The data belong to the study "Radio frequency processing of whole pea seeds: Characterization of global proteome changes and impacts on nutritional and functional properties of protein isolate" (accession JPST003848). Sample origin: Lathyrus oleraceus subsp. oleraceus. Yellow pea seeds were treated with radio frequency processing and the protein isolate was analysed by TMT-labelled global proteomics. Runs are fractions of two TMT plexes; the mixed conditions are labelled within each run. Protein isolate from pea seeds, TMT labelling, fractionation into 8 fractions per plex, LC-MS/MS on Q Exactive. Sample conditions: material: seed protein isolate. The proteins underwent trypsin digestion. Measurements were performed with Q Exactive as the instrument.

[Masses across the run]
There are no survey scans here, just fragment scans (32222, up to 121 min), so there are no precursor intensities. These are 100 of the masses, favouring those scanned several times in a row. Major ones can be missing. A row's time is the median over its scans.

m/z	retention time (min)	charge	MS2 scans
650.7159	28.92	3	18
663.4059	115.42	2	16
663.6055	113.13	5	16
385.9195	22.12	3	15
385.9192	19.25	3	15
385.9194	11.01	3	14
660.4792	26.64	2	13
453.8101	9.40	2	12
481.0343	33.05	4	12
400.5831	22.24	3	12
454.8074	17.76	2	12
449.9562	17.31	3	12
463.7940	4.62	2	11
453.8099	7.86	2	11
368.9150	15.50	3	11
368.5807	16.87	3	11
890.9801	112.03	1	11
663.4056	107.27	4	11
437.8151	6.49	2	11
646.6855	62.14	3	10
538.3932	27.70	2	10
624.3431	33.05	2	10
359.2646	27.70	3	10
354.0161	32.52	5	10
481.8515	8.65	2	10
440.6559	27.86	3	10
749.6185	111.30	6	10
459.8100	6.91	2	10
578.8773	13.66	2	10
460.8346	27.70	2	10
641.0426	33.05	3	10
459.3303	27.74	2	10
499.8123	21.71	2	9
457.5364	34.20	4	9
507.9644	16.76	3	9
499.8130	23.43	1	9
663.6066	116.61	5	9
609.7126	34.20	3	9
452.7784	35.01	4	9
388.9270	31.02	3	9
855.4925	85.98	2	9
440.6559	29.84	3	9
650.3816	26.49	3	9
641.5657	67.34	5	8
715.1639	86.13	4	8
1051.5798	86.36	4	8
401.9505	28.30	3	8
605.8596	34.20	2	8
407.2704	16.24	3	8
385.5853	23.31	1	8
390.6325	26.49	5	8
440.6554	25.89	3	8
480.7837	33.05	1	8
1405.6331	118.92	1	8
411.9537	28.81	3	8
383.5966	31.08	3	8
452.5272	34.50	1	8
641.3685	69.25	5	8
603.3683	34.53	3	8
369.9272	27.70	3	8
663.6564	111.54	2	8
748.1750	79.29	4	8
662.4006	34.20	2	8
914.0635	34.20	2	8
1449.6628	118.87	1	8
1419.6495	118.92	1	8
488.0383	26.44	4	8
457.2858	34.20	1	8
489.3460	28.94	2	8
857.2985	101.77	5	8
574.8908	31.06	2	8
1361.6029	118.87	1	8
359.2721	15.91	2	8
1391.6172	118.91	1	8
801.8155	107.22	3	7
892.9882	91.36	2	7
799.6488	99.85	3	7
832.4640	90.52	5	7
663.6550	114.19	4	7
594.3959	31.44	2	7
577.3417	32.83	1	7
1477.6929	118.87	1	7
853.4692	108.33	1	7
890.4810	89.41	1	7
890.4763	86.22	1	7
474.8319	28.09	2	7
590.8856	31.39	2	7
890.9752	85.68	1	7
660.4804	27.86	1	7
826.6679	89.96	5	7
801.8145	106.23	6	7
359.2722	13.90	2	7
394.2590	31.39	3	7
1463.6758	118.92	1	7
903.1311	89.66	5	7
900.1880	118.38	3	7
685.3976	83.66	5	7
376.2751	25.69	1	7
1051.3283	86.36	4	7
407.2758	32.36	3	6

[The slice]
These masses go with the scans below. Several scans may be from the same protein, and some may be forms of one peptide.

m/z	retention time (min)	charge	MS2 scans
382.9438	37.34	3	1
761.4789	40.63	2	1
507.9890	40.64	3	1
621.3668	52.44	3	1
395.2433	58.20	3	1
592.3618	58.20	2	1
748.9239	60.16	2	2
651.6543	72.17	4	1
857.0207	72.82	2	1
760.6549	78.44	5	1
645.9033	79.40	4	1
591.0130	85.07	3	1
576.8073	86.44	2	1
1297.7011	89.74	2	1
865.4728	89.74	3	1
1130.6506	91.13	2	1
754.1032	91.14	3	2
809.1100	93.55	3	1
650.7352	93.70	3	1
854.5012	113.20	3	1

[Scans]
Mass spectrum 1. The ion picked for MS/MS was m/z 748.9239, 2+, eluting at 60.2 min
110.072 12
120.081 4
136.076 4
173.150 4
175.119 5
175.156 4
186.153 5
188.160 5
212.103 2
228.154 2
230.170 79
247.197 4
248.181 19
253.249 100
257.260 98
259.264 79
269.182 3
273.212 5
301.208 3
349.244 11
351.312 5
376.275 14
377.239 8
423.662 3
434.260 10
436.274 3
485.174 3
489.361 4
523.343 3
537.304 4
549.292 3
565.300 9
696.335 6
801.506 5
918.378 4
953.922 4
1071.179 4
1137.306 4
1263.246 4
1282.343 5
Ions assigned:
| m/z | ion |
|---|---|
| 376.275 | y1 |
| 489.361 | y2 |
| 801.506 | y5 |
| 377.239 | b1 |
| 434.260 | b2 |
| 565.300 | b3 |
| 696.335 | b4 |
| 349.244 | a1 |
| 537.304 | a3 |
| 120.081 | immonium F |
| 230.170 | cleaved tag |
What it could be:
1. (+229.16)-FGMMPSQLK(+229.16) | 0.90
From: NAD(P)H dehydrogenase (quinone) (KIW84_021896, A0A9D4YAC3)

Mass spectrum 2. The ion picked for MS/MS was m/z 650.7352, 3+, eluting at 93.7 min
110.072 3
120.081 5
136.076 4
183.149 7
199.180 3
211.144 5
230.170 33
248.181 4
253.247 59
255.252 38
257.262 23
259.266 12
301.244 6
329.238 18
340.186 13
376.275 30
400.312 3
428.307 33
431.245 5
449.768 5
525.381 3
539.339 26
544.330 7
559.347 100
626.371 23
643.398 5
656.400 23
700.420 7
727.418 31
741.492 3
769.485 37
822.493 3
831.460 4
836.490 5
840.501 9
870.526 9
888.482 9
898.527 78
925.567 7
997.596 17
Ions assigned:
| m/z | ion |
|---|---|
| 376.275 | y1 |
| 539.339 | y2 |
| 626.371 | y3 |
| 727.418 | y4 |
| 840.501 | y5 |
| 329.238 | b1 |
| 428.307 | b2 |
| 559.347 | b3 |
| 656.400 | b4 |
| 769.485 | b5 |
| 898.527 | b6 |
| 997.596 | b7 |
| 822.493 | y5-H2O |
| 301.244 | a1 |
| 400.312 | a2 |
| 741.492 | a5 |
| 870.526 | a6 |
| 183.149 | internal-PL-CO |
| 211.144 | internal-PL |
| 340.186 | internal-PLE |
| 136.076 | immonium Y |
| 230.170 | cleaved tag |
What it could be:
1. (+229.16)-VVMPLEVLLTSYK(+229.16) | 0.90
From: Centromere/microtubule-binding protein cbf5 (KIW84_073969, A0A9D4VRF9)

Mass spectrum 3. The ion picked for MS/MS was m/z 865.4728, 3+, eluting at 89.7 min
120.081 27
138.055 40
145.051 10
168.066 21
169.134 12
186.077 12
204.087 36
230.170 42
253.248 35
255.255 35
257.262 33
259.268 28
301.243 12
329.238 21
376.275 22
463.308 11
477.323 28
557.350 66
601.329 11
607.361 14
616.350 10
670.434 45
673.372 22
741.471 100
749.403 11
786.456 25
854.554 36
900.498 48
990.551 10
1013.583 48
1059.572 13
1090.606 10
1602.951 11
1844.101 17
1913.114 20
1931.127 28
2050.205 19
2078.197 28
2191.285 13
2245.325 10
Ions assigned:
| m/z | ion |
|---|---|
| 376.275 | y1 |
| 607.361 | y4 |
| 1090.606 | y8 |
| 601.329 | b4 |
| 120.081 | immonium F |
| 230.170 | cleaved tag |
What it could be:
1. (+229.16)-AWGGISSLQFDLPVTWSSGK(+229.16) | 0.60
2. other | 0.40
From: allantoinase (KIW84_015483, A0A9D5H0T8), if the peptide is right

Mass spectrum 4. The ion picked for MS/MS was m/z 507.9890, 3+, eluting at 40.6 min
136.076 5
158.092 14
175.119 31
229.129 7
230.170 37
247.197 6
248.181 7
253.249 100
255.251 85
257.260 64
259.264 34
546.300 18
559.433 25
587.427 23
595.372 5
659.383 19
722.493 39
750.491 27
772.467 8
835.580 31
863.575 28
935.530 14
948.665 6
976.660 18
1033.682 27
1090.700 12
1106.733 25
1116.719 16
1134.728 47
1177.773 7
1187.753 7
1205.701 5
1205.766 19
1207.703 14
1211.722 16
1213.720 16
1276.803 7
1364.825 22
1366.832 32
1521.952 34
Ions assigned:
| m/z | ion |
|---|---|
| 175.119 | y1 |
| 546.300 | y6 |
| 659.383 | y7 |
| 772.467 | y8 |
| 935.530 | y9 |
| 587.427 | b1 |
| 750.491 | b2 |
| 863.575 | b3 |
| 976.660 | b4 |
| 1033.682 | b5 |
| 1134.728 | b6 |
| 1205.766 | b7 |
| 1276.803 | b8 |
| 158.092 | y1-NH3 |
| 229.129 | y2-NH3 |
| 1116.719 | b6-H2O |
| 1187.753 | b7-H2O |
| 559.433 | a1 |
| 722.493 | a2 |
| 835.580 | a3 |
| 948.665 | a4 |
| 1106.733 | a6 |
| 1177.773 | a7 |
| 1521.952 | parent |
| 136.076 | immonium Y |
| 230.170 | cleaved tag |
What it could be:
1. (+229.16)-K(+229.16)YLLGTAAAR | 0.99
From: argininosuccinate synthase (KIW84_054050, A0A9D4WWL8)

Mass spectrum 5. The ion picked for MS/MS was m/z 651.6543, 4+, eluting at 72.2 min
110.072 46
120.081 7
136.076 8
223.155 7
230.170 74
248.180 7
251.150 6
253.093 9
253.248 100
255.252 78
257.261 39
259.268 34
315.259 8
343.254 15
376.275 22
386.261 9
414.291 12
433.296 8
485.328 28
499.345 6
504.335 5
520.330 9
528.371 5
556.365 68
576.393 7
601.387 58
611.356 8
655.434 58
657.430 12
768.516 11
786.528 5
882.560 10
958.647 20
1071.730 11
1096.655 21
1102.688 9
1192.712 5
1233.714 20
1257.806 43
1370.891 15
Ions assigned:
| m/z | ion |
|---|---|
| 376.275 | y1 |
| 504.335 | y3 |
| 601.387 | y4 |
| 958.647 | y5 |
| 1071.730 | y6 |
| 1257.806 | y7 |
| 1370.891 | y8 |
| 343.254 | b1 |
| 414.291 | b2 |
| 485.328 | b3 |
| 556.365 | b4 |
| 655.434 | b5 |
| 768.516 | b6 |
| 882.560 | b8 |
| 1096.655 | b10 |
| 1233.714 | b11 |
| 315.259 | a1 |
| 528.371 | a4 |
| 223.155 | internal-HI-CO |
| 251.150 | internal-HI |
| 253.093 | internal-DH |
| 657.430 | internal-WIK(+229.16) |
| 110.072 | immonium H |
| 230.170 | cleaved tag |
What it could be:
1. (+229.16)-LAAAVLGGVDHIWIK(+229.16)PGAK(+229.16) | 0.99
From: a variant or close relative of Mediator of RNA polymerase II transcription subunit 36a (KIW84_012702, A0A9D5BI66)

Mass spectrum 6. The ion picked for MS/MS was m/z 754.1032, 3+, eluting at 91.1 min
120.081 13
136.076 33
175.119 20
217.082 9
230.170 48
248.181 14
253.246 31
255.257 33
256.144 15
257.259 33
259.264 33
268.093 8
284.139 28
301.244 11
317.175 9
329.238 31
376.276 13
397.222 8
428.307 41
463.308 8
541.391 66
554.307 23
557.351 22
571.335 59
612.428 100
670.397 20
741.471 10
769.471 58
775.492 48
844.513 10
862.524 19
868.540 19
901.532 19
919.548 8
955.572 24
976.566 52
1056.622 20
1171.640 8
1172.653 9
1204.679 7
Ions assigned:
| m/z | ion |
|---|---|
| 175.119 | y1 |
| 571.335 | y4 |
| 670.397 | y5 |
| 769.471 | y6 |
| 868.540 | y7 |
| 955.572 | y8 |
| 1056.622 | y9 |
| 1171.640 | y10 |
| 329.238 | b1 |
| 428.307 | b2 |
| 541.391 | b3 |
| 612.428 | b4 |
| 775.492 | b5 |
| 862.524 | b6 |
| 919.548 | b7 |
| 976.566 | b8 |
| 1204.679 | b10 |
| 554.307 | y4-NH3 |
| 844.513 | b6-H2O |
| 901.532 | b7-H2O |
| 301.244 | a1 |
| 217.082 | internal-DT |
| 256.144 | internal-PW-CO |
| 284.139 | internal-PW |
| 397.222 | internal-PWL |
| 136.076 | immonium Y |
| 230.170 | cleaved tag |
| 1172.653 | y10 iso1 |
What it could be:
1. (+229.16)-VVLAYSGGLDTSVVVPWLR | 0.99
From: argininosuccinate synthase (KIW84_054050, A0A9D4WWL8)

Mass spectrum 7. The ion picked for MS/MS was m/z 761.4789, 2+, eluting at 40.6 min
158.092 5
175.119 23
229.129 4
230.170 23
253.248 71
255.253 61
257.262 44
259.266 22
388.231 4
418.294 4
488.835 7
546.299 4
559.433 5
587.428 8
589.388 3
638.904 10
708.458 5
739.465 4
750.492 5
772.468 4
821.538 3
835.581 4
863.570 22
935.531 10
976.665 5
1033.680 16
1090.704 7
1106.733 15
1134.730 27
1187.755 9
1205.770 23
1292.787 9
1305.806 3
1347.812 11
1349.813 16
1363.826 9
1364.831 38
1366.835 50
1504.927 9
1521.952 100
The same neutral mass as scan 4, at another charge and at about the same time. The peaks in common include that scan's b4, b5, b6, b7, y1, y6, y8 and y9.
Ions assigned:
| m/z | ion |
|---|---|
| 175.119 | y1 |
| 388.231 | y4 |
| 546.299 | y6 |
| 772.468 | y8 |
| 935.531 | y9 |
| 587.428 | b1 |
| 750.492 | b2 |
| 863.570 | b3 |
| 976.665 | b4 |
| 1033.680 | b5 |
| 1134.730 | b6 |
| 1205.770 | b7 |
| 638.904 | b8²⁺ |
| 158.092 | y1-NH3 |
| 229.129 | y2-NH3 |
| 1187.755 | b7-H2O |
| 559.433 | a1 |
| 835.581 | a3 |
| 1106.733 | a6 |
| 1521.952 | parent |
| 230.170 | cleaved tag |
What it could be:
1. (+229.16)-K(+229.16)YLLGTAAAR | 0.99
From: argininosuccinate synthase (KIW84_054050, A0A9D4WWL8)

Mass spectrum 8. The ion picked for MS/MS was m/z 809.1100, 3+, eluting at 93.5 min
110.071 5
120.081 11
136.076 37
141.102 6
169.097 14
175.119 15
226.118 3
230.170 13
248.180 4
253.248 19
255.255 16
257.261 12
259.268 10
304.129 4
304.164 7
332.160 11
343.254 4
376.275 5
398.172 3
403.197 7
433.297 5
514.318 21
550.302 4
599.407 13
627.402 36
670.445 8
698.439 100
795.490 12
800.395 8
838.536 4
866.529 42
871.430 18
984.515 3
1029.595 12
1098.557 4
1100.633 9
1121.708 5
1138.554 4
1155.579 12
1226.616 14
Ions assigned:
| m/z | ion |
|---|---|
| 175.119 | y1 |
| 304.164 | y2 |
| 550.302 | y4 |
| 800.395 | y6 |
| 871.430 | y7 |
| 984.515 | y8 |
| 1098.557 | y9 |
| 1155.579 | y10 |
| 1226.616 | y11 |
| 343.254 | b1 |
| 514.318 | b3 |
| 627.402 | b4 |
| 698.439 | b5 |
| 795.490 | b6 |
| 866.529 | b7 |
| 1029.595 | b8 |
| 1100.633 | b9 |
| 1138.554 | y10-NH3 |
| 599.407 | a4 |
| 670.445 | a5 |
| 838.536 | a7 |
| 141.102 | internal-AP-CO |
| 169.097 | internal-AP |
| 332.160 | internal-PAY |
| 398.172 | internal-SYF |
| 403.197 | internal-APAY |
| 120.081 | immonium F |
| 136.076 | immonium Y |
| 230.170 | cleaved tag |
What it could be:
1. (+229.16)-LGNLAPAYAVAGNIASYFVER | 0.99
From: Xylulose kinase (KIW84_050626, A0A9D5ACC0)

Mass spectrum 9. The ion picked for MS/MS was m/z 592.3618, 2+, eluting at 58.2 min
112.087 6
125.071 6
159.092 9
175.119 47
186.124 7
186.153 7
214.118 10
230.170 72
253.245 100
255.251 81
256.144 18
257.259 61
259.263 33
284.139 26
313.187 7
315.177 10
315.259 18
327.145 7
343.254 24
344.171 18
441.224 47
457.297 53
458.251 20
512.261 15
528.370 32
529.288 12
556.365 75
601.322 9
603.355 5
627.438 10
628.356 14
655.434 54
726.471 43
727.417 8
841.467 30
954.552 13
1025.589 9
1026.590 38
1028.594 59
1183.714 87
Ions assigned:
| m/z | ion |
|---|---|
| 175.119 | y1 |
| 458.251 | y3 |
| 529.288 | y4 |
| 628.356 | y5 |
| 841.467 | y7 |
| 343.254 | b1 |
| 457.297 | b2 |
| 556.365 | b3 |
| 655.434 | b4 |
| 726.471 | b5 |
| 344.171 | y2-NH3 |
| 441.224 | y3-NH3 |
| 512.261 | y4-NH3 |
| 315.259 | a1 |
| 528.370 | a3 |
| 627.438 | a4 |
| 1183.714 | parent |
| 186.124 | internal-NV-CO |
| 214.118 | internal-NV |
| 256.144 | internal-PW-CO |
| 284.139 | internal-PW |
| 313.187 | internal-NVV |
| 112.087 | immonium R-NH3 |
| 159.092 | immonium W |
| 230.170 | cleaved tag |
What it could be:
1. (+229.16)-LNVVAPWR | 0.99
From: argininosuccinate synthase (KIW84_054050, A0A9D4WWL8)

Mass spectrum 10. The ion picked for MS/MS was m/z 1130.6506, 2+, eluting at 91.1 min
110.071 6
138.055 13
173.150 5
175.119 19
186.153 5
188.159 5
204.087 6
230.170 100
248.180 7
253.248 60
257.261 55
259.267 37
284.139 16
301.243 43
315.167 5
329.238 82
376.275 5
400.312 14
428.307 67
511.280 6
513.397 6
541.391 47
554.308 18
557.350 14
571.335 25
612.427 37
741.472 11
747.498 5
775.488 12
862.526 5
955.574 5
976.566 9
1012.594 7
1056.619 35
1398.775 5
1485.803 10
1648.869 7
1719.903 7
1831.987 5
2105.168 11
Same neutral mass as scan 6, in a different charge state and at about the same time. Recurring here: that scan's b4, b5, b6, b8, y1, y4, y8 and y9.
Ions assigned:
| m/z | ion |
|---|---|
| 175.119 | y1 |
| 571.335 | y4 |
| 955.574 | y8 |
| 1056.619 | y9 |
| 1398.775 | y13 |
| 1485.803 | y14 |
| 1648.869 | y15 |
| 1719.903 | y16 |
| 329.238 | b1 |
| 428.307 | b2 |
| 541.391 | b3 |
| 612.427 | b4 |
| 775.488 | b5 |
| 862.526 | b6 |
| 976.566 | b8 |
| 554.308 | y4-NH3 |
| 301.243 | a1 |
| 400.312 | a2 |
| 513.397 | a3 |
| 747.498 | a5 |
| 284.139 | internal-PW |
| 315.167 | internal-SGGL |
| 230.170 | cleaved tag |
What it could be:
1. (+229.16)-VVLAYSGGLDTSVVVPWLR | 0.99
From: argininosuccinate synthase (KIW84_054050, A0A9D4WWL8)

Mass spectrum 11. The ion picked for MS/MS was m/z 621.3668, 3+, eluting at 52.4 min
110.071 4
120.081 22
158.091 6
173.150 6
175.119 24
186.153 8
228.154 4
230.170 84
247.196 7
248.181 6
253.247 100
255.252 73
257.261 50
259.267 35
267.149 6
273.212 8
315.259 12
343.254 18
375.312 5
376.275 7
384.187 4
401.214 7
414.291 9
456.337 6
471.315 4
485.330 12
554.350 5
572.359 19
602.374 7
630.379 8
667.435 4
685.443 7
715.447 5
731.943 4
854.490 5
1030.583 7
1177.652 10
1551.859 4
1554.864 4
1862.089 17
Ions assigned:
| m/z | ion |
|---|---|
| 175.119 | y1 |
| 401.214 | y3 |
| 1030.583 | y8 |
| 1177.652 | y9 |
| 343.254 | b1 |
| 414.291 | b2 |
| 485.330 | b3 |
| 572.359 | b4 |
| 685.443 | b5 |
| 158.091 | y1-NH3 |
| 384.187 | y3-NH3 |
| 554.350 | b4-H2O |
| 667.435 | b5-H2O |
| 315.259 | a1 |
| 1862.089 | parent |
| 120.081 | immonium F |
| 230.170 | cleaved tag |
What it could be:
1. (+229.16)-LAASLFGGSAK(+229.16)PER | 0.99
From: AP-4 complex subunit epsilon (KIW84_043249, A0A9D5ANV1)

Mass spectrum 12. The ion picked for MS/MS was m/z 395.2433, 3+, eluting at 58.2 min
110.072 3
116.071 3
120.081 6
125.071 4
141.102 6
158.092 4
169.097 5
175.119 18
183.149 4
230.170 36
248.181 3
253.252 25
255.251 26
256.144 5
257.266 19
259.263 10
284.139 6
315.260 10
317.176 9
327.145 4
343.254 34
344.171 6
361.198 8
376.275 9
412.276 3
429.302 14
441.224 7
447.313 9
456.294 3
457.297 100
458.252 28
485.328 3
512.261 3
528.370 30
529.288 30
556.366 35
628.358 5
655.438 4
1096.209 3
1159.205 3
The same neutral mass as scan 9, in a different charge state and at about the same time. Shared peaks include that scan's b1, b2, b3, b4, y1, y3, y4 and y5.
Ions assigned:
| m/z | ion |
|---|---|
| 175.119 | y1 |
| 361.198 | y2 |
| 458.252 | y3 |
| 529.288 | y4 |
| 628.358 | y5 |
| 343.254 | b1 |
| 457.297 | b2 |
| 556.366 | b3 |
| 655.438 | b4 |
| 158.092 | y1-NH3 |
| 344.171 | y2-NH3 |
| 441.224 | y3-NH3 |
| 512.261 | y4-NH3 |
| 315.260 | a1 |
| 429.302 | a2 |
| 528.370 | a3 |
| 141.102 | internal-AP-CO |
| 169.097 | internal-AP |
| 256.144 | internal-PW-CO |
| 284.139 | internal-PW |
| 230.170 | cleaved tag |
What it could be:
1. (+229.16)-LNVVAPWR | 0.99
From: argininosuccinate synthase (KIW84_054050, A0A9D4WWL8)

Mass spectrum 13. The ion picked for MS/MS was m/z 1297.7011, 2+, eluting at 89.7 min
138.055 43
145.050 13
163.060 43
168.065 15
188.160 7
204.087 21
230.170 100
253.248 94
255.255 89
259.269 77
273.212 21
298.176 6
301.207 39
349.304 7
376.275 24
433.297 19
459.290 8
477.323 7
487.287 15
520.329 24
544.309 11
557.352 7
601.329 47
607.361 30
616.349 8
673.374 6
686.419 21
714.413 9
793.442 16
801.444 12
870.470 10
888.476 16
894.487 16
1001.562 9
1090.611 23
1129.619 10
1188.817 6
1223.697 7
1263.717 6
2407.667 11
Ions assigned:
| m/z | ion |
|---|---|
| 376.275 | y1 |
| 433.297 | y2 |
| 520.329 | y3 |
| 607.361 | y4 |
| 793.442 | y5 |
| 894.487 | y6 |
| 1090.611 | y8 |
| 301.207 | b1 |
| 487.287 | b2 |
| 544.309 | b3 |
| 601.329 | b4 |
| 714.413 | b5 |
| 801.444 | b6 |
| 888.476 | b7 |
| 1001.562 | b8 |
| 1129.619 | b9 |
| 870.470 | b7-H2O |
| 273.212 | a1 |
| 459.290 | a2 |
| 686.419 | a5 |
| 298.176 | internal-PVT |
| 230.170 | cleaved tag |
What it could be:
1. (+229.16)-AWGGISSLQFDLPVTWSSGK(+229.16) | 0.99
From: allantoinase (KIW84_015483, A0A9D5H0T8)

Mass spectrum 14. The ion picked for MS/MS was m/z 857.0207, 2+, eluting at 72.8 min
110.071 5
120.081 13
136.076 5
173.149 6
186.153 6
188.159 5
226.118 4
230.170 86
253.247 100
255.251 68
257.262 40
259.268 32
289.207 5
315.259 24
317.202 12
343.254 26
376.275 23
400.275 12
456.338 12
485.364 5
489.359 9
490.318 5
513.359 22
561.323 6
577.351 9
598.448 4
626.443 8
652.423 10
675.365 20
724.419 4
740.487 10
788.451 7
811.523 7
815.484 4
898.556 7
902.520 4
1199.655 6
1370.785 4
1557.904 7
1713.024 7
Ions assigned:
| m/z | ion |
|---|---|
| 376.275 | y1 |
| 489.359 | y2 |
| 652.423 | y3 |
| 815.484 | y4 |
| 902.520 | y5 |
| 1370.785 | y10 |
| 343.254 | b1 |
| 456.338 | b2 |
| 513.359 | b3 |
| 626.443 | b4 |
| 740.487 | b5 |
| 811.523 | b6 |
| 898.556 | b7 |
| 315.259 | a1 |
| 485.364 | a3 |
| 598.448 | a4 |
| 1713.024 | parent |
| 136.076 | immonium Y |
| 230.170 | cleaved tag |
What it could be:
1. (+229.16)-ILGLNASYYLK(+229.16) | 0.99
From: Mediator of RNA polymerase II transcription subunit 36a (KIW84_012702, A0A9D5BI66)

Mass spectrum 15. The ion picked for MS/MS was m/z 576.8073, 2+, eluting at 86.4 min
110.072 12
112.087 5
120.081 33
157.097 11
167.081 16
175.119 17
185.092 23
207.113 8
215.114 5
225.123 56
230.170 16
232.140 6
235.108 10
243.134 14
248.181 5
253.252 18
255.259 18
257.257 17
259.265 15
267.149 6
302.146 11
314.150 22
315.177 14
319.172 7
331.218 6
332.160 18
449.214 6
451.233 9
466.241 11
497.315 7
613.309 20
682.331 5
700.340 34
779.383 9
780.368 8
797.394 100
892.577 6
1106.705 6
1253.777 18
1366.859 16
Ions assigned:
| m/z | ion |
|---|---|
| 175.119 | y1 |
| 232.140 | y2 |
| 319.172 | y3 |
| 466.241 | y4 |
| 613.309 | y5 |
| 700.340 | y6 |
| 797.394 | y7 |
| 243.134 | b2 |
| 215.114 | y2-NH3 |
| 302.146 | y3-NH3 |
| 449.214 | y4-NH3 |
| 682.331 | y6-H2O |
| 779.383 | y7-H2O |
| 780.368 | y7-NH3 |
| 225.123 | b2-H2O |
| 157.097 | internal-PS-CO |
| 167.081 | internal-PS-H2O |
| 185.092 | internal-PS |
| 207.113 | internal-SF-CO |
| 235.108 | internal-SF |
| 314.150 | internal-PSF-H2O |
| 332.160 | internal-PSF |
| 112.087 | immonium R-NH3 |
| 120.081 | immonium F |
What it could be:
1. (+42.01)-SLIPSFFSGR | 0.99
From: a variant or close relative of Heat shock protein (KIW84_072960, Q8H1A6)

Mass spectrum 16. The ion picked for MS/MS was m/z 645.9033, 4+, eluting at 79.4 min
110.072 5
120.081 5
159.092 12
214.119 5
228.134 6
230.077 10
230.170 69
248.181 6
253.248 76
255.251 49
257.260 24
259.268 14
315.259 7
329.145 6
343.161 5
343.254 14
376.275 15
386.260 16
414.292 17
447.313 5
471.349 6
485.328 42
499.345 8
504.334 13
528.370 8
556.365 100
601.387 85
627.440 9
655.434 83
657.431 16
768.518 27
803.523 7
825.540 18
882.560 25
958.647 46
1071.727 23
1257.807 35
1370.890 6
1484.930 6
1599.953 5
Ions assigned:
| m/z | ion |
|---|---|
| 376.275 | y1 |
| 447.313 | y2 |
| 504.334 | y3 |
| 601.387 | y4 |
| 958.647 | y5 |
| 1071.727 | y6 |
| 1257.807 | y7 |
| 1370.890 | y8 |
| 1484.930 | y9 |
| 1599.953 | y10 |
| 343.254 | b1 |
| 414.292 | b2 |
| 485.328 | b3 |
| 556.365 | b4 |
| 655.434 | b5 |
| 768.518 | b6 |
| 825.540 | b7 |
| 882.560 | b8 |
| 315.259 | a1 |
| 528.370 | a4 |
| 627.440 | a5 |
| 214.119 | internal-AAA |
| 228.134 | internal-NI |
| 230.077 | internal-DN |
| 329.145 | internal-VDN |
| 343.161 | internal-DNI |
| 471.349 | internal-IK(+229.16) |
| 657.431 | internal-WIK(+229.16) |
| 159.092 | immonium W |
| 230.170 | cleaved tag |
What it could be:
1. (+229.16)-LAAAVLGGVDNIWIK(+229.16)PGAK(+229.16) | 0.99
From: Mediator of RNA polymerase II transcription subunit 36a (KIW84_012702, A0A9D5BI66)

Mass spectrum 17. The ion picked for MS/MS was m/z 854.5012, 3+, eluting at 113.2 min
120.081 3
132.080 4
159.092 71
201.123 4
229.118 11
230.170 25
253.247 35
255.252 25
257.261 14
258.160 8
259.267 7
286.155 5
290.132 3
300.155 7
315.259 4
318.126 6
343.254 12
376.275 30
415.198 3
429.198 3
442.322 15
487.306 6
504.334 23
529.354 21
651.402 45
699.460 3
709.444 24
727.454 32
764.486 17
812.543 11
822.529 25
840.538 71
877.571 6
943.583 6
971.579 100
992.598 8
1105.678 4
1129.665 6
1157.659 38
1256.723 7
Ions assigned:
| m/z | ion |
|---|---|
| 376.275 | y1 |
| 504.334 | y2 |
| 651.402 | y3 |
| 764.486 | y4 |
| 877.571 | y5 |
| 992.598 | y6 |
| 1105.678 | y7 |
| 343.254 | b1 |
| 442.322 | b2 |
| 529.354 | b3 |
| 727.454 | b5 |
| 840.538 | b6 |
| 971.579 | b7 |
| 1157.659 | b8 |
| 1256.723 | b9 |
| 487.306 | y2-NH3 |
| 709.444 | b5-H2O |
| 822.529 | b6-H2O |
| 315.259 | a1 |
| 699.460 | a5 |
| 812.543 | a6 |
| 943.583 | a7 |
| 1129.665 | a8 |
| 201.123 | internal-VE-CO |
| 229.118 | internal-VE |
| 258.160 | internal-WV-CO |
| 286.155 | internal-WV |
| 290.132 | internal-MW-CO |
| 300.155 | internal-VEA |
| 318.126 | internal-MW |
| 415.198 | internal-WVE |
| 429.198 | internal-EALD |
| 120.081 | immonium F |
| 159.092 | immonium W |
| 230.170 | cleaved tag |
What it could be:
1. (+229.16)-IVSPTLMWVEALDLIFQK(+229.16) | 0.99
From: Xylulose kinase (KIW84_050626, A0A9D5ACC0)

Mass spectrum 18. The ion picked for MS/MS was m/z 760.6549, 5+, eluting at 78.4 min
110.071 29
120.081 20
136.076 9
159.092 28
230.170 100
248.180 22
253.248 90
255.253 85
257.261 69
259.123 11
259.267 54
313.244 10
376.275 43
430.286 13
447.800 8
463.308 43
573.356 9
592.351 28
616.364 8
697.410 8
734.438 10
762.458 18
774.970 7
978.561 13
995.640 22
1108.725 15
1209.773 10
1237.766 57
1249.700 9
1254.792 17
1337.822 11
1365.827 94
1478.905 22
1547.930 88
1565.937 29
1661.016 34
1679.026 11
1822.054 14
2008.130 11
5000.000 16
Ions assigned:
| m/z | ion |
|---|---|
| 376.275 | y1 |
| 463.308 | y2 |
| 592.351 | y3 |
| 762.458 | y5 |
| 1249.700 | y10 |
| 1822.054 | y13 |
| 2008.130 | y14 |
| 447.800 | b4²⁺ |
| 995.640 | b5 |
| 1108.725 | b6 |
| 1237.766 | b7 |
| 1365.827 | b8 |
| 1478.905 | b9 |
| 1565.937 | b10 |
| 1679.026 | b11 |
| 1661.016 | b11-H2O |
| 1209.773 | a7 |
| 573.356 | internal-SQK(+229.16) |
| 110.071 | immonium H |
| 120.081 | immonium F |
| 159.092 | immonium W |
| 230.170 | cleaved tag |
What it could be:
1. (+229.16)-K(+229.16)HGLTLEQLSLLWSQK(+229.16)PATFAGLESK(+229.16) | 0.99
From: allantoinase (KIW84_015483, A0A9D5H0T8)

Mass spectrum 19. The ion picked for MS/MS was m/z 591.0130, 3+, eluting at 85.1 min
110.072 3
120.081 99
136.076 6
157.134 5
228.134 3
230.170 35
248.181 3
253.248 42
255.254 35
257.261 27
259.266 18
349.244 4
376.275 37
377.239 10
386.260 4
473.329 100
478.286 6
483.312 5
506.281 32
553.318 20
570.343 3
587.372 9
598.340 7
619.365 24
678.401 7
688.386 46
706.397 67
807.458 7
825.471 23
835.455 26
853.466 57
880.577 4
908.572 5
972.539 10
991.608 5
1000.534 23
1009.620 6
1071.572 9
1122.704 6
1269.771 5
Ions assigned:
| m/z | ion |
|---|---|
| 376.275 | y1 |
| 473.329 | y2 |
| 587.372 | y3 |
| 377.239 | b1 |
| 506.281 | b2 |
| 619.365 | b3 |
| 706.397 | b4 |
| 853.466 | b5 |
| 1000.534 | b6 |
| 1071.572 | b7 |
| 570.343 | y3-NH3 |
| 688.386 | b4-H2O |
| 835.455 | b5-H2O |
| 349.244 | a1 |
| 478.286 | a2 |
| 678.401 | a4 |
| 825.471 | a5 |
| 972.539 | a6 |
| 228.134 | internal-LN |
| 120.081 | immonium F |
| 230.170 | cleaved tag |
What it could be:
1. (+229.16)-FELSFFALNPK(+229.16) | 0.99
From: argininosuccinate synthase (KIW84_054050, A0A9D4WWL8)

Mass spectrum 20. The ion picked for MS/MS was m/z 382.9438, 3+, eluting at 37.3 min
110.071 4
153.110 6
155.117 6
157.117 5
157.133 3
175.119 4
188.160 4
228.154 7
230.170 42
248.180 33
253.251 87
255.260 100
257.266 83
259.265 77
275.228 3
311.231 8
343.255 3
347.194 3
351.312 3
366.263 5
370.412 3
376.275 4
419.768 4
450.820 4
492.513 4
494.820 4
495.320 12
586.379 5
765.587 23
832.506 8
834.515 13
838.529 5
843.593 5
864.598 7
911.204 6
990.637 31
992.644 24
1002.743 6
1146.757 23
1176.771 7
Ions assigned: none made
What it could be: none found

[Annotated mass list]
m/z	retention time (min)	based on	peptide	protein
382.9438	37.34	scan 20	not assigned	-
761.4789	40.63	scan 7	(+229.16)-K(+229.16)YLLGTAAAR	argininosuccinate synthase (A0A9D4WWL8)
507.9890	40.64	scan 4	(+229.16)-K(+229.16)YLLGTAAAR	argininosuccinate synthase (A0A9D4WWL8)
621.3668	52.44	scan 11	(+229.16)-LAASLFGGSAK(+229.16)PER	AP-4 complex subunit epsilon (A0A9D5ANV1)
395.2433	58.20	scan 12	(+229.16)-LNVVAPWR	argininosuccinate synthase (A0A9D4WWL8)
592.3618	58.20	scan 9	(+229.16)-LNVVAPWR	argininosuccinate synthase (A0A9D4WWL8)
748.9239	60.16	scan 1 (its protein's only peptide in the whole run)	(+229.16)-FGMMPSQLK(+229.16)	NAD(P)H dehydrogenase (quinone) (A0A9D4YAC3) (rests on one peptide)
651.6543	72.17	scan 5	(+229.16)-LAAAVLGGVDHIWIK(+229.16)PGAK(+229.16)	a variant or close relative of Mediator of RNA polymerase II transcription subunit 36a (A0A9D5BI66)
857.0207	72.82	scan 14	(+229.16)-ILGLNASYYLK(+229.16)	Mediator of RNA polymerase II transcription subunit 36a (A0A9D5BI66)
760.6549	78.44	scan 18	(+229.16)-K(+229.16)HGLTLEQLSLLWSQK(+229.16)PATFAGLESK(+229.16)	allantoinase (A0A9D5H0T8)
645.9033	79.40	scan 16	(+229.16)-LAAAVLGGVDNIWIK(+229.16)PGAK(+229.16)	Mediator of RNA polymerase II transcription subunit 36a (A0A9D5BI66)
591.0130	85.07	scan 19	(+229.16)-FELSFFALNPK(+229.16)	argininosuccinate synthase (A0A9D4WWL8)
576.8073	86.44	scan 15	(+42.01)-SLIPSFFSGR	a variant or close relative of Heat shock protein (Q8H1A6)
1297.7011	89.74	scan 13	(+229.16)-AWGGISSLQFDLPVTWSSGK(+229.16)	allantoinase (A0A9D5H0T8)
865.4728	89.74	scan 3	(+229.16)-AWGGISSLQFDLPVTWSSGK(+229.16) (uncertain)	allantoinase (A0A9D5H0T8), if the peptide is right
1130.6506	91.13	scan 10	(+229.16)-VVLAYSGGLDTSVVVPWLR	argininosuccinate synthase (A0A9D4WWL8)
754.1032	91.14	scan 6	(+229.16)-VVLAYSGGLDTSVVVPWLR	argininosuccinate synthase (A0A9D4WWL8)
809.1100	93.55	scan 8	(+229.16)-LGNLAPAYAVAGNIASYFVER	Xylulose kinase (A0A9D5ACC0)
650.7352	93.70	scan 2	(+229.16)-VVMPLEVLLTSYK(+229.16)	Centromere/microtubule-binding protein cbf5 (A0A9D4VRF9)
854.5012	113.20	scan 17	(+229.16)-IVSPTLMWVEALDLIFQK(+229.16)	Xylulose kinase (A0A9D5ACC0)

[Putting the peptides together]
- Scans 4, 6, 7, 9, 10, 12 and 19: 4 peptides of argininosuccinate synthase (KIW84_054050, A0A9D4WWL8). These scans cover residues 85-103, 166-175 and 208-226 of its 480 residues.
- Scans 5, 14 and 16: 3 peptides of Mediator of RNA polymerase II transcription subunit 36a (KIW84_012702, A0A9D5BI66) or of its close relatives.
- Scans 8 and 17: 2 peptides of Xylulose kinase (KIW84_050626, A0A9D5ACC0). These scans cover residues 64-81 and 248-268 of its 557 residues.
- Scans 13 and 18: 2 peptides of allantoinase (KIW84_015483, A0A9D5H0T8). These scans cover residues 391-436 of its 511 residues. Scan 3 may belong here too.